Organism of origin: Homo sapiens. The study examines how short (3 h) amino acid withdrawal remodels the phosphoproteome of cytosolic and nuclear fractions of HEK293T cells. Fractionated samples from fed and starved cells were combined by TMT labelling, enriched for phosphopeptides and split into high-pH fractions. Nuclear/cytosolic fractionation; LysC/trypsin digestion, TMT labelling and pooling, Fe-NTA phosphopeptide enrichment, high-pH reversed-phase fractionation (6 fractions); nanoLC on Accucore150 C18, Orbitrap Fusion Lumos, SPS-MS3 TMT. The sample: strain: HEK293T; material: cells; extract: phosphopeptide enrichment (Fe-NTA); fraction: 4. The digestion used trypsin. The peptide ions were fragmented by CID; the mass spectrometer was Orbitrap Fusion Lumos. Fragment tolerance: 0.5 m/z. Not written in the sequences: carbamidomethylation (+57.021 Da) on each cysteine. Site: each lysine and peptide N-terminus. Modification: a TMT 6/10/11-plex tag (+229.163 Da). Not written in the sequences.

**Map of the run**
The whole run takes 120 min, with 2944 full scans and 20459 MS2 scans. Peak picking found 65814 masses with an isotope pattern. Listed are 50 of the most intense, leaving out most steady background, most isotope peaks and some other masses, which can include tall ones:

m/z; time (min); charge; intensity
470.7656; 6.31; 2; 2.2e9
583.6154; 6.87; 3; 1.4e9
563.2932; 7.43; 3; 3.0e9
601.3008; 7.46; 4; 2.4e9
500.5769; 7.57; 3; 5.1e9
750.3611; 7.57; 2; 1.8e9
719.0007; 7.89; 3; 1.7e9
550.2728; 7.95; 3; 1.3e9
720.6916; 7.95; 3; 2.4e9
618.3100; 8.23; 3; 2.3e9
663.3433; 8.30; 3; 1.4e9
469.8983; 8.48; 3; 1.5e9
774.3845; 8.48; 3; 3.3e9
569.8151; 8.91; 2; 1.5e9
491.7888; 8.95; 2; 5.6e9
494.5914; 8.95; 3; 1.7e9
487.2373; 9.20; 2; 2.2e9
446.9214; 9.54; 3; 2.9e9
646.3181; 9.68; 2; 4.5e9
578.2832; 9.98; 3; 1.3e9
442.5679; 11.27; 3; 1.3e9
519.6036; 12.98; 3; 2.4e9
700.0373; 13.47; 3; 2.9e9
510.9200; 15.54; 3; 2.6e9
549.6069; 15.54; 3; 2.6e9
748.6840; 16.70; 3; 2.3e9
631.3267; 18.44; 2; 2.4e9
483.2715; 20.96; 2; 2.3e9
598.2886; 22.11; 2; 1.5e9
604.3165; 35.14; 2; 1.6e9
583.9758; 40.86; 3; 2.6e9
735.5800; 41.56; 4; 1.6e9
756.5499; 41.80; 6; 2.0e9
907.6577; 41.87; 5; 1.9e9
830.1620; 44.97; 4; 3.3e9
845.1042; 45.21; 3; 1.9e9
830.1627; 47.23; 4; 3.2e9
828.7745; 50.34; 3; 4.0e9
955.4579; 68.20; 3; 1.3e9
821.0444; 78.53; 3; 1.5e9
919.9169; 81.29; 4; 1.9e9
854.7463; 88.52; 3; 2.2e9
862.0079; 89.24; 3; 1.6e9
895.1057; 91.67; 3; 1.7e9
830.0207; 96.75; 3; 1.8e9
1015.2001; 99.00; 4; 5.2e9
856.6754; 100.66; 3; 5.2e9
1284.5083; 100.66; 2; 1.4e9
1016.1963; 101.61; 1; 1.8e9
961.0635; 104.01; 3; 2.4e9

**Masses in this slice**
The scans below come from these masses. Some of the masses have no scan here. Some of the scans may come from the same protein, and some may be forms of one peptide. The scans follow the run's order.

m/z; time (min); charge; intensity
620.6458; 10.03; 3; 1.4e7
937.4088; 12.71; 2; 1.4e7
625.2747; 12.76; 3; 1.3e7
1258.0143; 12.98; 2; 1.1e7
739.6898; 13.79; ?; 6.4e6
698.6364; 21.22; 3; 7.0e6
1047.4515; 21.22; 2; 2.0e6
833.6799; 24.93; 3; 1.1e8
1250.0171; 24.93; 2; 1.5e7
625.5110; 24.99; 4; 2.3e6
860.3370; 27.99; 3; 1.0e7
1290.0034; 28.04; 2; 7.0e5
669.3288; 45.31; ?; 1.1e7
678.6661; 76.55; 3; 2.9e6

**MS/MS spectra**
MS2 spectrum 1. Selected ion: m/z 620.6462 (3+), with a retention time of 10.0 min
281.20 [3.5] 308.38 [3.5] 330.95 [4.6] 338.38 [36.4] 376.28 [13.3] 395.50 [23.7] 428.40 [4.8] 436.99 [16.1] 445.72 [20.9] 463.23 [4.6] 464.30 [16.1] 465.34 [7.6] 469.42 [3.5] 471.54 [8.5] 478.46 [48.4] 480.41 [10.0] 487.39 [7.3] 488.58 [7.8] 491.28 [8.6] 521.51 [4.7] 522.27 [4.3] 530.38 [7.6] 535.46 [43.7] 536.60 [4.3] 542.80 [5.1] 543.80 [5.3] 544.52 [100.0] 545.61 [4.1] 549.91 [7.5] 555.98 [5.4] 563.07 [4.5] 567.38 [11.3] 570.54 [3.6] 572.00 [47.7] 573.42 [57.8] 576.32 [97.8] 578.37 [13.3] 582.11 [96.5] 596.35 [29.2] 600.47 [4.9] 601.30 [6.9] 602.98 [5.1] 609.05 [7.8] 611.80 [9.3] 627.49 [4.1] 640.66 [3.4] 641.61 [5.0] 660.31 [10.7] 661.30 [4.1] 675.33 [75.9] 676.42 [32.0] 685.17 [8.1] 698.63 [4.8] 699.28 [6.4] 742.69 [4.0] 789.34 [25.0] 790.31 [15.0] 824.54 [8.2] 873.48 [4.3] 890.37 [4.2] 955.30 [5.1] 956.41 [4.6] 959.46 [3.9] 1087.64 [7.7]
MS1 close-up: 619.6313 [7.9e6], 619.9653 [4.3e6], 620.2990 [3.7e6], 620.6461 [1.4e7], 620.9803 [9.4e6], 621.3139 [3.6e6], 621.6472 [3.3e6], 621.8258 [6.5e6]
Putative IDs: {"PHPVETS[+79.9663]QPSDK": "75%", "PHPVET[+79.9663]SQPSDK": "20%"}
Positional isomers that this scan does not fully resolve.
Annotation, assuming the first:
m/z 376.28: y1 +K
m/z 491.28: y2 +D
m/z 578.37: y3 +S
m/z 675.33: y4 +P
m/z 338.38: y4^2+
m/z 464.30: b2 +PH
m/z 660.31: b4 +PV
m/z 789.34: b5 +E
m/z 395.50: b5^2+
m/z 890.37: b6 +T
m/z 445.72: b6^2+
m/z 685.17: b10^2+
m/z 487.39: y7-98^2+
m/z 959.46: b7-98
m/z 480.41: b7-98^2+
m/z 1087.64: b8-98
m/z 544.52: b8-98^2+
m/z 436.99: y6-98^2+ or b6-18^2+
m/z 661.30: b4 M+1
m/z 676.42: y4 M+1
m/z 790.31: b5 M+1

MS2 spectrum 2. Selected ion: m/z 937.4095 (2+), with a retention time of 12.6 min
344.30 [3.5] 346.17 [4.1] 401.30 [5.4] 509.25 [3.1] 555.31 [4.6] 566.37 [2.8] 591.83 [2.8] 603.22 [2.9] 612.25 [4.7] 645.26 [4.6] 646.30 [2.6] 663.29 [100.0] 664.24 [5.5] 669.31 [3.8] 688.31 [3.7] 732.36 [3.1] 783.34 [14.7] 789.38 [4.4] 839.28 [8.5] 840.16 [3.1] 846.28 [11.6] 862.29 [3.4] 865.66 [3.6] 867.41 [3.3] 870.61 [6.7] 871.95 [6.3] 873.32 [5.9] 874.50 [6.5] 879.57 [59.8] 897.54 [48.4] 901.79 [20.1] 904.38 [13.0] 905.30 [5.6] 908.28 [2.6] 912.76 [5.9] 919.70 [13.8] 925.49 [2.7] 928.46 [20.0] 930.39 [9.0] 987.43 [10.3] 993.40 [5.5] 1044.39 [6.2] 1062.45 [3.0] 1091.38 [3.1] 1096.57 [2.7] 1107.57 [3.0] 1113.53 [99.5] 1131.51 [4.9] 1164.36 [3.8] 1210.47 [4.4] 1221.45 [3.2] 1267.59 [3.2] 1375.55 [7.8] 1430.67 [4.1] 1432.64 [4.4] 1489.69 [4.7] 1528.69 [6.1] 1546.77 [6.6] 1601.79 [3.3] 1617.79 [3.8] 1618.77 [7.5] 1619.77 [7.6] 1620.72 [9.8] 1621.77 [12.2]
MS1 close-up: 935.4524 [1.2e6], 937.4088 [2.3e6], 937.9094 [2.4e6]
Putative IDs: {"GGGPGGGNFGGS[+79.9663]PGYGGGR": "99%"}
Annotation:
m/z 346.17: y4
m/z 509.25: y5 +Y
m/z 566.37: y6 +G
m/z 663.29: y7 +P
m/z 1091.38: y11
m/z 603.22: y12^2+ +N
m/z 344.30: b2 +GG
m/z 401.30: b3 +G
m/z 555.31: b5 +PG
m/z 612.25: b6 +G
m/z 669.31: b7 +G
m/z 783.34: b8 +N
m/z 930.39: b9 +F
m/z 987.43: b10 +G
m/z 1044.39: b11 +G
m/z 1528.69: b15
m/z 645.26: y7-18
m/z 732.36: y8-98
m/z 789.38: y9-98
m/z 846.28: y10-98
m/z 993.40: y11-98
m/z 1107.57: y12-98
m/z 1164.36: y13-98
m/z 1221.45: y14-98
m/z 1375.55: y16-98
m/z 688.31: y16-98^2+
m/z 1432.64: y17-98
m/z 1489.69: y18-98
m/z 1113.53: b12-98
m/z 1210.47: b13-98
m/z 1267.59: b14-98
m/z 1430.67: b15-98
m/z 1601.79: b18-98
m/z 928.46: parent-18^2+
m/z 664.24: y7 M+1

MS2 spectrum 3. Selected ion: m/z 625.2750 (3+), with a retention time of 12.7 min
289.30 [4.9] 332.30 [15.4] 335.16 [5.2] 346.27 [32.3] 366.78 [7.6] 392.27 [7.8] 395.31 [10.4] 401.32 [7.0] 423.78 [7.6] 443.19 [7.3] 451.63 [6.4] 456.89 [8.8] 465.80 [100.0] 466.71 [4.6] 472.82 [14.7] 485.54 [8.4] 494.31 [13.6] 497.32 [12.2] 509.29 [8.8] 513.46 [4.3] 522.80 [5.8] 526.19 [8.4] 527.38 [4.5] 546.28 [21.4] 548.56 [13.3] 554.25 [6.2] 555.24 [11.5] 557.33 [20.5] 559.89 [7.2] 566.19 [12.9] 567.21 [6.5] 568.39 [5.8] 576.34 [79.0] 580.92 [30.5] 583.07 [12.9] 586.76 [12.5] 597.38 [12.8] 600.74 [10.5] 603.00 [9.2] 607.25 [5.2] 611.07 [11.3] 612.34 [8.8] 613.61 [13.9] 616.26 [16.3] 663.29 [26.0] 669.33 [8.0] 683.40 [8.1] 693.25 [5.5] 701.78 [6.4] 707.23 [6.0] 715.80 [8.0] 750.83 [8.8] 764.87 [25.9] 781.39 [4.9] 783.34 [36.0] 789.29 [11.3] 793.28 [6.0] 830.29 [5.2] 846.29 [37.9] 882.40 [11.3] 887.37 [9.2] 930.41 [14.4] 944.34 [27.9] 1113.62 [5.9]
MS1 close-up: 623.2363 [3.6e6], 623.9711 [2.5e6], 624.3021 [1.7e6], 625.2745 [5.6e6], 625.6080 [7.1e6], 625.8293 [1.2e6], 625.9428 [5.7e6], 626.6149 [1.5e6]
Same neutral mass as scan 2, in a different charge state and at about the same time. Recurring here: that scan's b6, b7, b8, b9, y4, y5, y6 and y7.
Putative IDs: {"GGGPGGGNFGGS[+79.9663]PGYGGGR": "99%"}
Annotation:
m/z 346.27: y4
m/z 509.29: y5 +Y
m/z 566.19: y6 +G
m/z 663.29: y7 +P
m/z 332.30: y7^2+
m/z 830.29: y8 +S[+79.9663]
m/z 887.37: y9 +G
m/z 944.34: y10 +G
m/z 472.82: y10^2+
m/z 546.28: y11^2+ +F
m/z 401.32: b3 +GGG
m/z 555.24: b5 +PG
m/z 612.34: b6 +G
m/z 669.33: b7 +G
m/z 783.34: b8 +N
m/z 930.41: b9 +F
m/z 465.80: b9^2+
m/z 494.31: b10^2+ +G
m/z 522.80: b11^2+ +G
m/z 683.40: b14^2+ +S[+79.9663]PG
m/z 764.87: b15^2+ +Y
m/z 793.28: b16^2+ +G
m/z 366.78: y8-98^2+
m/z 789.29: y9-98
m/z 395.31: y9-98^2+
m/z 846.29: y10-98
m/z 423.78: y10-98^2+
m/z 497.32: y11-98^2+
m/z 554.25: y12-98^2+
m/z 456.89: b9-18^2+
m/z 1113.62: b12-98
m/z 557.33: b12-98^2+
m/z 597.38: b12-18^2+
m/z 715.80: b15-98^2+
m/z 567.21: y6 M+1

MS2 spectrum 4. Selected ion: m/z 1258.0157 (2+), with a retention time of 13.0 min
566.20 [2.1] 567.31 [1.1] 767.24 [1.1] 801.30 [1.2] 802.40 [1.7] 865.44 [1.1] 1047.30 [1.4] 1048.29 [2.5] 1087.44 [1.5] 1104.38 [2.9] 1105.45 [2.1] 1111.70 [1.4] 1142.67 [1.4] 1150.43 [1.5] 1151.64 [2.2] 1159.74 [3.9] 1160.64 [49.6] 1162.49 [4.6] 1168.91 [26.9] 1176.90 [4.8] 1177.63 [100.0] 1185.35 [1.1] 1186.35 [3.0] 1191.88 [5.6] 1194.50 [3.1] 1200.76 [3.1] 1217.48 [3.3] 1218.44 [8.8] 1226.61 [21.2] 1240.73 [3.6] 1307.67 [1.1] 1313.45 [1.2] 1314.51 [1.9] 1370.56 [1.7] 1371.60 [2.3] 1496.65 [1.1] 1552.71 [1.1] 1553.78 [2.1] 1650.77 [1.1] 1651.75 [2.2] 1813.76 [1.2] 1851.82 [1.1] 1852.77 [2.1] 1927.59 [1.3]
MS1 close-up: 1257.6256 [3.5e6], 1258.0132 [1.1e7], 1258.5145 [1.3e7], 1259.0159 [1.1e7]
Putative IDs: {"NM[+15.9949]GGPYGGGNYGPGGS[+79.9663]GGSGGYGGR": "60%", "NM[+15.9949]GGPYGGGNYGPGGSGGS[+79.9663]GGYGGR": "30%"}
Positional isomers that this scan does not fully resolve.
Annotation, assuming the first:
m/z 566.20: y6
m/z 767.24: y9 +GGS
m/z 1048.29: y12 +GGS[+79.9663]
m/z 1370.56: b12
m/z 1047.30: y13-98
m/z 1104.38: y14-98
m/z 1552.71: y19-98
m/z 1650.77: b16-98
m/z 1851.82: b19-98
m/z 1553.78: a15
m/z 567.31: y6 M+1
m/z 1105.45: y14-98 M+1

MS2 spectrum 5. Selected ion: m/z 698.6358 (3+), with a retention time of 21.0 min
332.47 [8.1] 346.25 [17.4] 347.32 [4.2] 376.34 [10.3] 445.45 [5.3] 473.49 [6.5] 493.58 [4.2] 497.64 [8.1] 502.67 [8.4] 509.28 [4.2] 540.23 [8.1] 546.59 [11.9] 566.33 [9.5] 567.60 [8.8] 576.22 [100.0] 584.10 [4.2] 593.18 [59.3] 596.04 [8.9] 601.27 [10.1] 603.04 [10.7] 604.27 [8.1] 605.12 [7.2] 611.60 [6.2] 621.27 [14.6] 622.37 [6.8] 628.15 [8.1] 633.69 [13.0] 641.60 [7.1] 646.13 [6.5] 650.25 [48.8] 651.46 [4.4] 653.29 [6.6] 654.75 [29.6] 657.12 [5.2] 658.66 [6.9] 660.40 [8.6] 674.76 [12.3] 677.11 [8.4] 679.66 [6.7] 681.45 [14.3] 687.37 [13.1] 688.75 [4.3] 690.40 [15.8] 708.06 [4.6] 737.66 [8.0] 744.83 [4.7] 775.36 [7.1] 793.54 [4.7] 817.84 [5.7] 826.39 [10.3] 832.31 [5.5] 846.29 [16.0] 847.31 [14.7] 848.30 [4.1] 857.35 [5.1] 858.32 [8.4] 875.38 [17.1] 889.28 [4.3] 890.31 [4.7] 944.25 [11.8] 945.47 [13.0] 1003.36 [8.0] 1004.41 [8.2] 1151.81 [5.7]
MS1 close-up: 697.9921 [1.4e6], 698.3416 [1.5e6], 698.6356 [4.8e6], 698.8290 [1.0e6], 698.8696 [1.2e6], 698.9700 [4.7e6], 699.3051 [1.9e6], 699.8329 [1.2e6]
Relative to scan 2, this peptide measures about 220.08 Da heavier. The peaks in common include scan 2's y4, y5 and y6. Shifted by that mass: that scan's b3 to 621.27 (b5 here), b5 to 775.36 (b7 here), b6 to 832.31 (b8 here), b7 to 889.28 (b9 here), b8 to 1003.36 (b10 here).
Putative IDs: {"GYGGGPGGGNFGGS[+79.9663]PGYGGGR": "99%"}
Annotation:
m/z 346.25: y4
m/z 509.28: y5 +Y
m/z 566.33: y6 +G
m/z 944.25: y10
m/z 546.59: y11^2+ +F
m/z 660.40: y14^2+ +GGN
m/z 737.66: y16^2+ +PG
m/z 621.27: b5
m/z 775.36: b7 +PG
m/z 832.31: b8 +G
m/z 889.28: b9 +G
m/z 1003.36: b10 +N
m/z 502.67: b10^2+
m/z 576.22: b11^2+ +F
m/z 793.54: b16^2+
m/z 593.18: a5
m/z 690.40: a6
m/z 622.37: b5 M+1

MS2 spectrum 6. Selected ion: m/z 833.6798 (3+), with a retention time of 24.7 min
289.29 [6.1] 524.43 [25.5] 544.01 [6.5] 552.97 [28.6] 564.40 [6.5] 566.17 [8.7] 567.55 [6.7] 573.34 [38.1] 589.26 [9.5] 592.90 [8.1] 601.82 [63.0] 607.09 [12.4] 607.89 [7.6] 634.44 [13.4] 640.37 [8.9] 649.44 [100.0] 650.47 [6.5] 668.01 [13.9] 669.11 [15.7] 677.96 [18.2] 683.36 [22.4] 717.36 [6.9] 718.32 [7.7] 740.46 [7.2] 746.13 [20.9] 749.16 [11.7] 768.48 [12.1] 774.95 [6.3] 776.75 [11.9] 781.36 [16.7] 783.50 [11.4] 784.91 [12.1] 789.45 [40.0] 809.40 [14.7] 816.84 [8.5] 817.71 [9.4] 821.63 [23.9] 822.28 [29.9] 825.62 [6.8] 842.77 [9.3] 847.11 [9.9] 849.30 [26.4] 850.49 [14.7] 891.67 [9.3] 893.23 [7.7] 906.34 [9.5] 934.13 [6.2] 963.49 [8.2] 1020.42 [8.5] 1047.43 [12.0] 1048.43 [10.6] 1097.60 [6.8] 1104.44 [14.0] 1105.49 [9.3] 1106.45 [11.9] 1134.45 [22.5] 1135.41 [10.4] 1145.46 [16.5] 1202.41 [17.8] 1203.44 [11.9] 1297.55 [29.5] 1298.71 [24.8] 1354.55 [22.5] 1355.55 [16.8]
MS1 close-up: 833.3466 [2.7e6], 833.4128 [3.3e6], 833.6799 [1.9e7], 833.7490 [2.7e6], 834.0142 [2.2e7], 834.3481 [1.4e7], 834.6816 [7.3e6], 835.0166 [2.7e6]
Putative IDs: {"NMGGPYGGGNYGPGGSGGS[+79.9663]GGYGGR": "85%", "NMGGPYGGGNYGPGGS[+79.9663]GGSGGYGGR": "10%"}
Positional isomers that this scan does not fully resolve.
Annotation, assuming the first:
m/z 289.29: y3 +GGR
m/z 566.17: y6 +GGY
m/z 1145.46: y13
m/z 573.34: y13^2+
m/z 1202.41: y14 +G
m/z 601.82: y14^2+
m/z 683.36: y15^2+ +Y
m/z 740.46: y16^2+ +N
m/z 825.62: y19^2+ +GGG
m/z 589.26: b4
m/z 849.30: b6 +PY
m/z 906.34: b7 +G
m/z 963.49: b8 +G
m/z 1020.42: b9 +G
m/z 1297.55: b11 +NY
m/z 649.44: b11^2+
m/z 1354.55: b12 +G
m/z 677.96: b12^2+
m/z 783.50: b15^2+ +PGG
m/z 893.23: y11-98
m/z 1047.43: y13-98
m/z 564.40: y13-18^2+
m/z 1104.44: y14-98
m/z 634.44: y15-98^2+
m/z 776.75: y19-98^2+
m/z 816.84: y19-18^2+
m/z 717.36: b13-18^2+
m/z 524.43: y13-98^2+ or y12^2+
m/z 1134.45: b10 or b23^2+
m/z 850.49: b6 M+1
m/z 1105.49: y14-98 M+1
m/z 1203.44: y14 M+1
m/z 1298.71: b11 M+1
m/z 1355.55: b12 M+1

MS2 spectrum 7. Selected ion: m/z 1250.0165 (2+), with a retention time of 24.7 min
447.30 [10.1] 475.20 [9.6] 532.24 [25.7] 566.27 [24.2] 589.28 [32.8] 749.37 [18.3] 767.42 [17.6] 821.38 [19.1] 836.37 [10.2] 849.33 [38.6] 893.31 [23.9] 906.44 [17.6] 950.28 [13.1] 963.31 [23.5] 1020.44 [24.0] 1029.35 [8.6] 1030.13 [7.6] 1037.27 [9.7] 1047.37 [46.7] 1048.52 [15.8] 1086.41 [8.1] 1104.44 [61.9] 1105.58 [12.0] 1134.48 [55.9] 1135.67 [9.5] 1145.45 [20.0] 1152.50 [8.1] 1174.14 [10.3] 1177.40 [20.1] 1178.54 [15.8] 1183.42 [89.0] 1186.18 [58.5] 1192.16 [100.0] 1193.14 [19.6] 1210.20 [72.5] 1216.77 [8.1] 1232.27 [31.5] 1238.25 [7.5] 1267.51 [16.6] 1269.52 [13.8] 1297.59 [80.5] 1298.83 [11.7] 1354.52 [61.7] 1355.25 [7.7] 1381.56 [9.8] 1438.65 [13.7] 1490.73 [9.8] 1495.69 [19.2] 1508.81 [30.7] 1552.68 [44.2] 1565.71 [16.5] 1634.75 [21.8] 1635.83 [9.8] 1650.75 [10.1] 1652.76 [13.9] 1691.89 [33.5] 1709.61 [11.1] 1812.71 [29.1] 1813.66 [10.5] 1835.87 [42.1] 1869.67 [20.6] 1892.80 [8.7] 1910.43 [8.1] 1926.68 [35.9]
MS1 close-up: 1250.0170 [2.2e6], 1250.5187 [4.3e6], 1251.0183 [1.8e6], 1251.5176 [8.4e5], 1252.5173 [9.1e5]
The same neutral mass as scan 6, at another charge and at about the same time. Shared peaks include scan 6's b6, b7, b8, b9, b11, b12, y6 and y13.
Putative IDs: {"NMGGPYGGGNYGPGGSGGS[+79.9663]GGYGGR": "85%", "NMGGPYGGGNYGPGGS[+79.9663]GGSGGYGGR": "10%"}
Positional isomers that this scan does not fully resolve.
Annotation, assuming the first:
m/z 566.27: y6
m/z 1145.45: y13
m/z 1813.66: y20
m/z 475.20: b2 +NM
m/z 532.24: b3 +G
m/z 589.28: b4 +G
m/z 849.33: b6 +PY
m/z 906.44: b7 +G
m/z 963.31: b8 +G
m/z 1020.44: b9 +G
m/z 1134.48: b10 +N
m/z 1297.59: b11 +Y
m/z 1354.52: b12 +G
m/z 1508.81: b14 +PG
m/z 1565.71: b15 +G
m/z 1652.76: b16 +S
m/z 1709.61: b17 +G
m/z 749.37: y9-98
m/z 836.37: y10-98
m/z 893.31: y11-98
m/z 950.28: y12-98
m/z 1047.37: y13-98
m/z 1104.44: y14-98
m/z 1267.51: y15-98
m/z 1381.56: y16-98
m/z 1438.65: y17-98
m/z 1495.69: y18-98
m/z 1552.68: y19-98
m/z 1812.71: y21-98
m/z 1869.67: y22-98
m/z 1926.68: y23-98
m/z 1029.35: y24-98^2+
m/z 1490.73: b14-18
m/z 1634.75: b16-18
m/z 1835.87: b19-98
m/z 1892.80: b20-98
m/z 447.30: a2
m/z 821.38: a6
m/z 1269.52: a11
m/z 1048.52: y13-98 M+1
m/z 1105.58: y14-98 M+1
m/z 1135.67: b10 M+1
m/z 1635.83: b16-18 M+1

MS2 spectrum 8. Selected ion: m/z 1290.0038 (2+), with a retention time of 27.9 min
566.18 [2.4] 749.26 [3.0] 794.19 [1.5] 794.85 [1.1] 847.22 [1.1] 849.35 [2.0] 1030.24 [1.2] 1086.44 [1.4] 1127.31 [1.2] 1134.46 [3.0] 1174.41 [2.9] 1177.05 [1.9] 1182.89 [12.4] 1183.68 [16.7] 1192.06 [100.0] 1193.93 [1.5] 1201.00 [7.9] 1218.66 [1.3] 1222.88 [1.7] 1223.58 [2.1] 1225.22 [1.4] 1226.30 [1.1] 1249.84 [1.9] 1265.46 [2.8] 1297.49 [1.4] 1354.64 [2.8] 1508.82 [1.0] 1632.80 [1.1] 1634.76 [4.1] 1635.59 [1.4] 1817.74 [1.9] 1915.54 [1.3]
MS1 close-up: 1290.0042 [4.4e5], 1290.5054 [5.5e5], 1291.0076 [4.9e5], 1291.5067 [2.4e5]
Compared with scan 7, the neutral mass is about 79.97 Da heavier. Shared peaks include that scan's b6, b10, b11, b12 and y6.
Putative IDs: {"NMGGPYGGGNYGPGGS[+79.9663]GGS[+79.9663]GGYGGR": "90%"}
Annotation:
m/z 566.18: y6
m/z 847.22: y9 +GGS[+79.9663]
m/z 849.35: b6
m/z 1134.46: b10
m/z 1297.49: b11 +Y
m/z 1354.64: b12 +G
m/z 749.26: y9-98
m/z 1030.24: y12-98
m/z 1127.31: y13-98
m/z 1265.46: y14-17
m/z 1634.76: b16-98
m/z 1635.59: b16-98 M+1

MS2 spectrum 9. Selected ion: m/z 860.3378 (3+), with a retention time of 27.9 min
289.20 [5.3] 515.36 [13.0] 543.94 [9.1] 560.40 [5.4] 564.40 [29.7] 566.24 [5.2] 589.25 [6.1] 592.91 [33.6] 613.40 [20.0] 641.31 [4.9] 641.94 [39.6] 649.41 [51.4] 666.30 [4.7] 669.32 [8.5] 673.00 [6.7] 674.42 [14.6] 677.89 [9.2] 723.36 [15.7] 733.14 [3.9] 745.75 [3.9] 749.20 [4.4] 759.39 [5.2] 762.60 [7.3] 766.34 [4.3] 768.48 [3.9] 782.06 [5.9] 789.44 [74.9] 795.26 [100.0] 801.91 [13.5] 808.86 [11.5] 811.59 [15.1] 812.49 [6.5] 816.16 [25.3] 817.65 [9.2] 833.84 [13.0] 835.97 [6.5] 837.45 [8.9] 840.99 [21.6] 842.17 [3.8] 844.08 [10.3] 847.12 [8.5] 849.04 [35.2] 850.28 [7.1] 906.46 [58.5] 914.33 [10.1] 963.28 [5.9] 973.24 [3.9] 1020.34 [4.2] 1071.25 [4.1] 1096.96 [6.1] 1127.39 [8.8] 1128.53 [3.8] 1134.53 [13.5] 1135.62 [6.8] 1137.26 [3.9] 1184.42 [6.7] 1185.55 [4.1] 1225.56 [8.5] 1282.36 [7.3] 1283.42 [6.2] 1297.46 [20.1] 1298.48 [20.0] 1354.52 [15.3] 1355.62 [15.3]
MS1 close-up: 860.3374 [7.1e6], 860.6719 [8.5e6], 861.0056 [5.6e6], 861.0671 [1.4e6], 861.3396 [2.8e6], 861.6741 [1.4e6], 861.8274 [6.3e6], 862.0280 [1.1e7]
The same neutral mass as scan 8, at another charge and at about the same time. Recurring here: that scan's b10, b11, b12, y6 and y9.
Putative IDs: {"NMGGPYGGGNYGPGGS[+79.9663]GGS[+79.9663]GGYGGR": "99%"}
Annotation:
m/z 289.20: y3 +GGR
m/z 566.24: y6 +GGY
m/z 733.14: y7 +S[+79.9663]
m/z 847.12: y9 +GG
m/z 1071.25: y11 +GS[+79.9663]
m/z 1225.56: y13 +PG
m/z 613.40: y13^2+
m/z 1282.36: y14 +G
m/z 641.94: y14^2+
m/z 723.36: y15^2+ +Y
m/z 808.86: y17^2+ +GN
m/z 837.45: y18^2+ +G
m/z 589.25: b4
m/z 906.46: b7 +PYG
m/z 963.28: b8 +G
m/z 1020.34: b9 +G
m/z 1134.53: b10 +N
m/z 1297.46: b11 +Y
m/z 649.41: b11^2+
m/z 1354.52: b12 +G
m/z 677.89: b12^2+
m/z 749.20: y9-98
m/z 973.24: y11-98
m/z 1127.39: y13-98
m/z 1184.42: y14-98
m/z 592.91: y14-98^2+
m/z 674.42: y15-98^2+
m/z 745.75: b14-18^2+
m/z 817.65: b16-98^2+
m/z 1096.96: b22-98^2+
m/z 564.40: y13-98^2+ or y12^2+
m/z 1128.53: y13-98 M+1
m/z 1135.62: b10 M+1
m/z 1185.55: y14-98 M+1
m/z 1283.42: y14 M+1
m/z 1298.48: b11 M+1
m/z 1355.62: b12 M+1

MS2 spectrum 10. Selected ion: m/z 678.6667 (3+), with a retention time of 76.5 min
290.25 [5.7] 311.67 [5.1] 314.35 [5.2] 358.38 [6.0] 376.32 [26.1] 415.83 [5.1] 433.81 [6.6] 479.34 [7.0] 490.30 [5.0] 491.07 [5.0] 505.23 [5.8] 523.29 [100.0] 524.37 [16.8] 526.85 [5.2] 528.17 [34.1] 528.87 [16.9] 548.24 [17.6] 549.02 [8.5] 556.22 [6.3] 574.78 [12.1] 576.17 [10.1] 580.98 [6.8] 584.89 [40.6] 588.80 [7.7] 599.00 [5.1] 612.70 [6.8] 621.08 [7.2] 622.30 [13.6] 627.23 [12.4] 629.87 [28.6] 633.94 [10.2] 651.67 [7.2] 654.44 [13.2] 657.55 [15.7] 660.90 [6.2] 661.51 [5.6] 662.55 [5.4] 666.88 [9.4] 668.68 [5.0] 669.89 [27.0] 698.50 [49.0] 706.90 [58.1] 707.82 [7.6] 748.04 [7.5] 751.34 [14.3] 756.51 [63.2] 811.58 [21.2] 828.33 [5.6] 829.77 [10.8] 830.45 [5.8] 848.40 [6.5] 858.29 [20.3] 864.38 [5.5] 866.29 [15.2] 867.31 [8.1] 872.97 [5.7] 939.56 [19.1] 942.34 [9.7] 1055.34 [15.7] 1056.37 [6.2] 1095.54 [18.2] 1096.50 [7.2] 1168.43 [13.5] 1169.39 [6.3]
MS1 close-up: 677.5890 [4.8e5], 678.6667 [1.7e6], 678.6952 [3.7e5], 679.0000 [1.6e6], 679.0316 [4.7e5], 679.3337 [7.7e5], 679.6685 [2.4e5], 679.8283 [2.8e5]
Putative IDs: {"SSS[+79.9663]QENLLDEVM[+15.9949]K": "45%", "SS[+79.9663]SQENLLDEVM[+15.9949]K": "40%", "S[+79.9663]SSQENLLDEVM[+15.9949]K": "15%"}
Positional isomers that this scan does not fully resolve.
Annotation, assuming the first:
m/z 523.29: y2 +M[+15.9949]K
m/z 622.30: y3 +V
m/z 311.67: y3^2+
m/z 751.34: y4 +E
m/z 866.29: y5 +D
m/z 433.81: y5^2+
m/z 490.30: y6^2+ +L
m/z 828.33: b5
m/z 942.34: b6 +N
m/z 1055.34: b7 +L
m/z 528.17: b7^2+
m/z 1168.43: b8 +L
m/z 584.89: b8^2+
m/z 706.90: b10^2+ +DE
m/z 756.51: b11^2+ +V
m/z 829.77: b12^2+ +M[+15.9949]
m/z 505.23: y2-18
m/z 848.40: y5-18
m/z 479.34: b7-98^2+
m/z 376.32: y1 or y4^2+
m/z 524.37: y2 M+1
m/z 867.31: y5 M+1
m/z 1056.37: b7 M+1
m/z 1169.39: b8 M+1

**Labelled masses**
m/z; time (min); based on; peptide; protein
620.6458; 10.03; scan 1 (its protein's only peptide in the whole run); PHPVETS[+79.9663]QPSDK (site uncertain); CENPC (rests on one peptide)
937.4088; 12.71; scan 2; GGGPGGGNFGGS[+79.9663]PGYGGGR; HNRNPA2B1
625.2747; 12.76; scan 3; GGGPGGGNFGGS[+79.9663]PGYGGGR; HNRNPA2B1
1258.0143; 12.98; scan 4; NM[+15.9949]GGPYGGGNYGPGGS[+79.9663]GGSGGYGGR (site uncertain); HNRNPA2B1
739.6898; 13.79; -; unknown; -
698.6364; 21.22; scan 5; GYGGGPGGGNFGGS[+79.9663]PGYGGGR; HNRNPA2B1
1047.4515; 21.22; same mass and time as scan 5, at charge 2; GYGGGPGGGNFGGS[+79.9663]PGYGGGR; HNRNPA2B1
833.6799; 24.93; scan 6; NMGGPYGGGNYGPGGSGGS[+79.9663]GGYGGR (site uncertain); HNRNPA2B1
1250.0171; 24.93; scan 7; NMGGPYGGGNYGPGGSGGS[+79.9663]GGYGGR (site uncertain); HNRNPA2B1
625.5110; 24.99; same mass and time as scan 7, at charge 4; NMGGPYGGGNYGPGGSGGS[+79.9663]GGYGGR (site uncertain); HNRNPA2B1
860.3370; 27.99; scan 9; NMGGPYGGGNYGPGGS[+79.9663]GGS[+79.9663]GGYGGR; HNRNPA2B1
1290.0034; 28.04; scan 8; NMGGPYGGGNYGPGGS[+79.9663]GGS[+79.9663]GGYGGR; HNRNPA2B1
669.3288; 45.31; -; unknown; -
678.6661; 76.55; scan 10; SSS[+79.9663]QENLLDEVM[+15.9949]K (site uncertain); CCDC88A

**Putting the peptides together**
- Scans 2, 3, 4, 5, 6, 7, 8 and 9: 3 peptides of Heterogeneous nuclear ribonucleoproteins A2/B1 (HNRNPA2B1, P22626). These scans cover residues 246-266 and 326-350 of its 353 residues.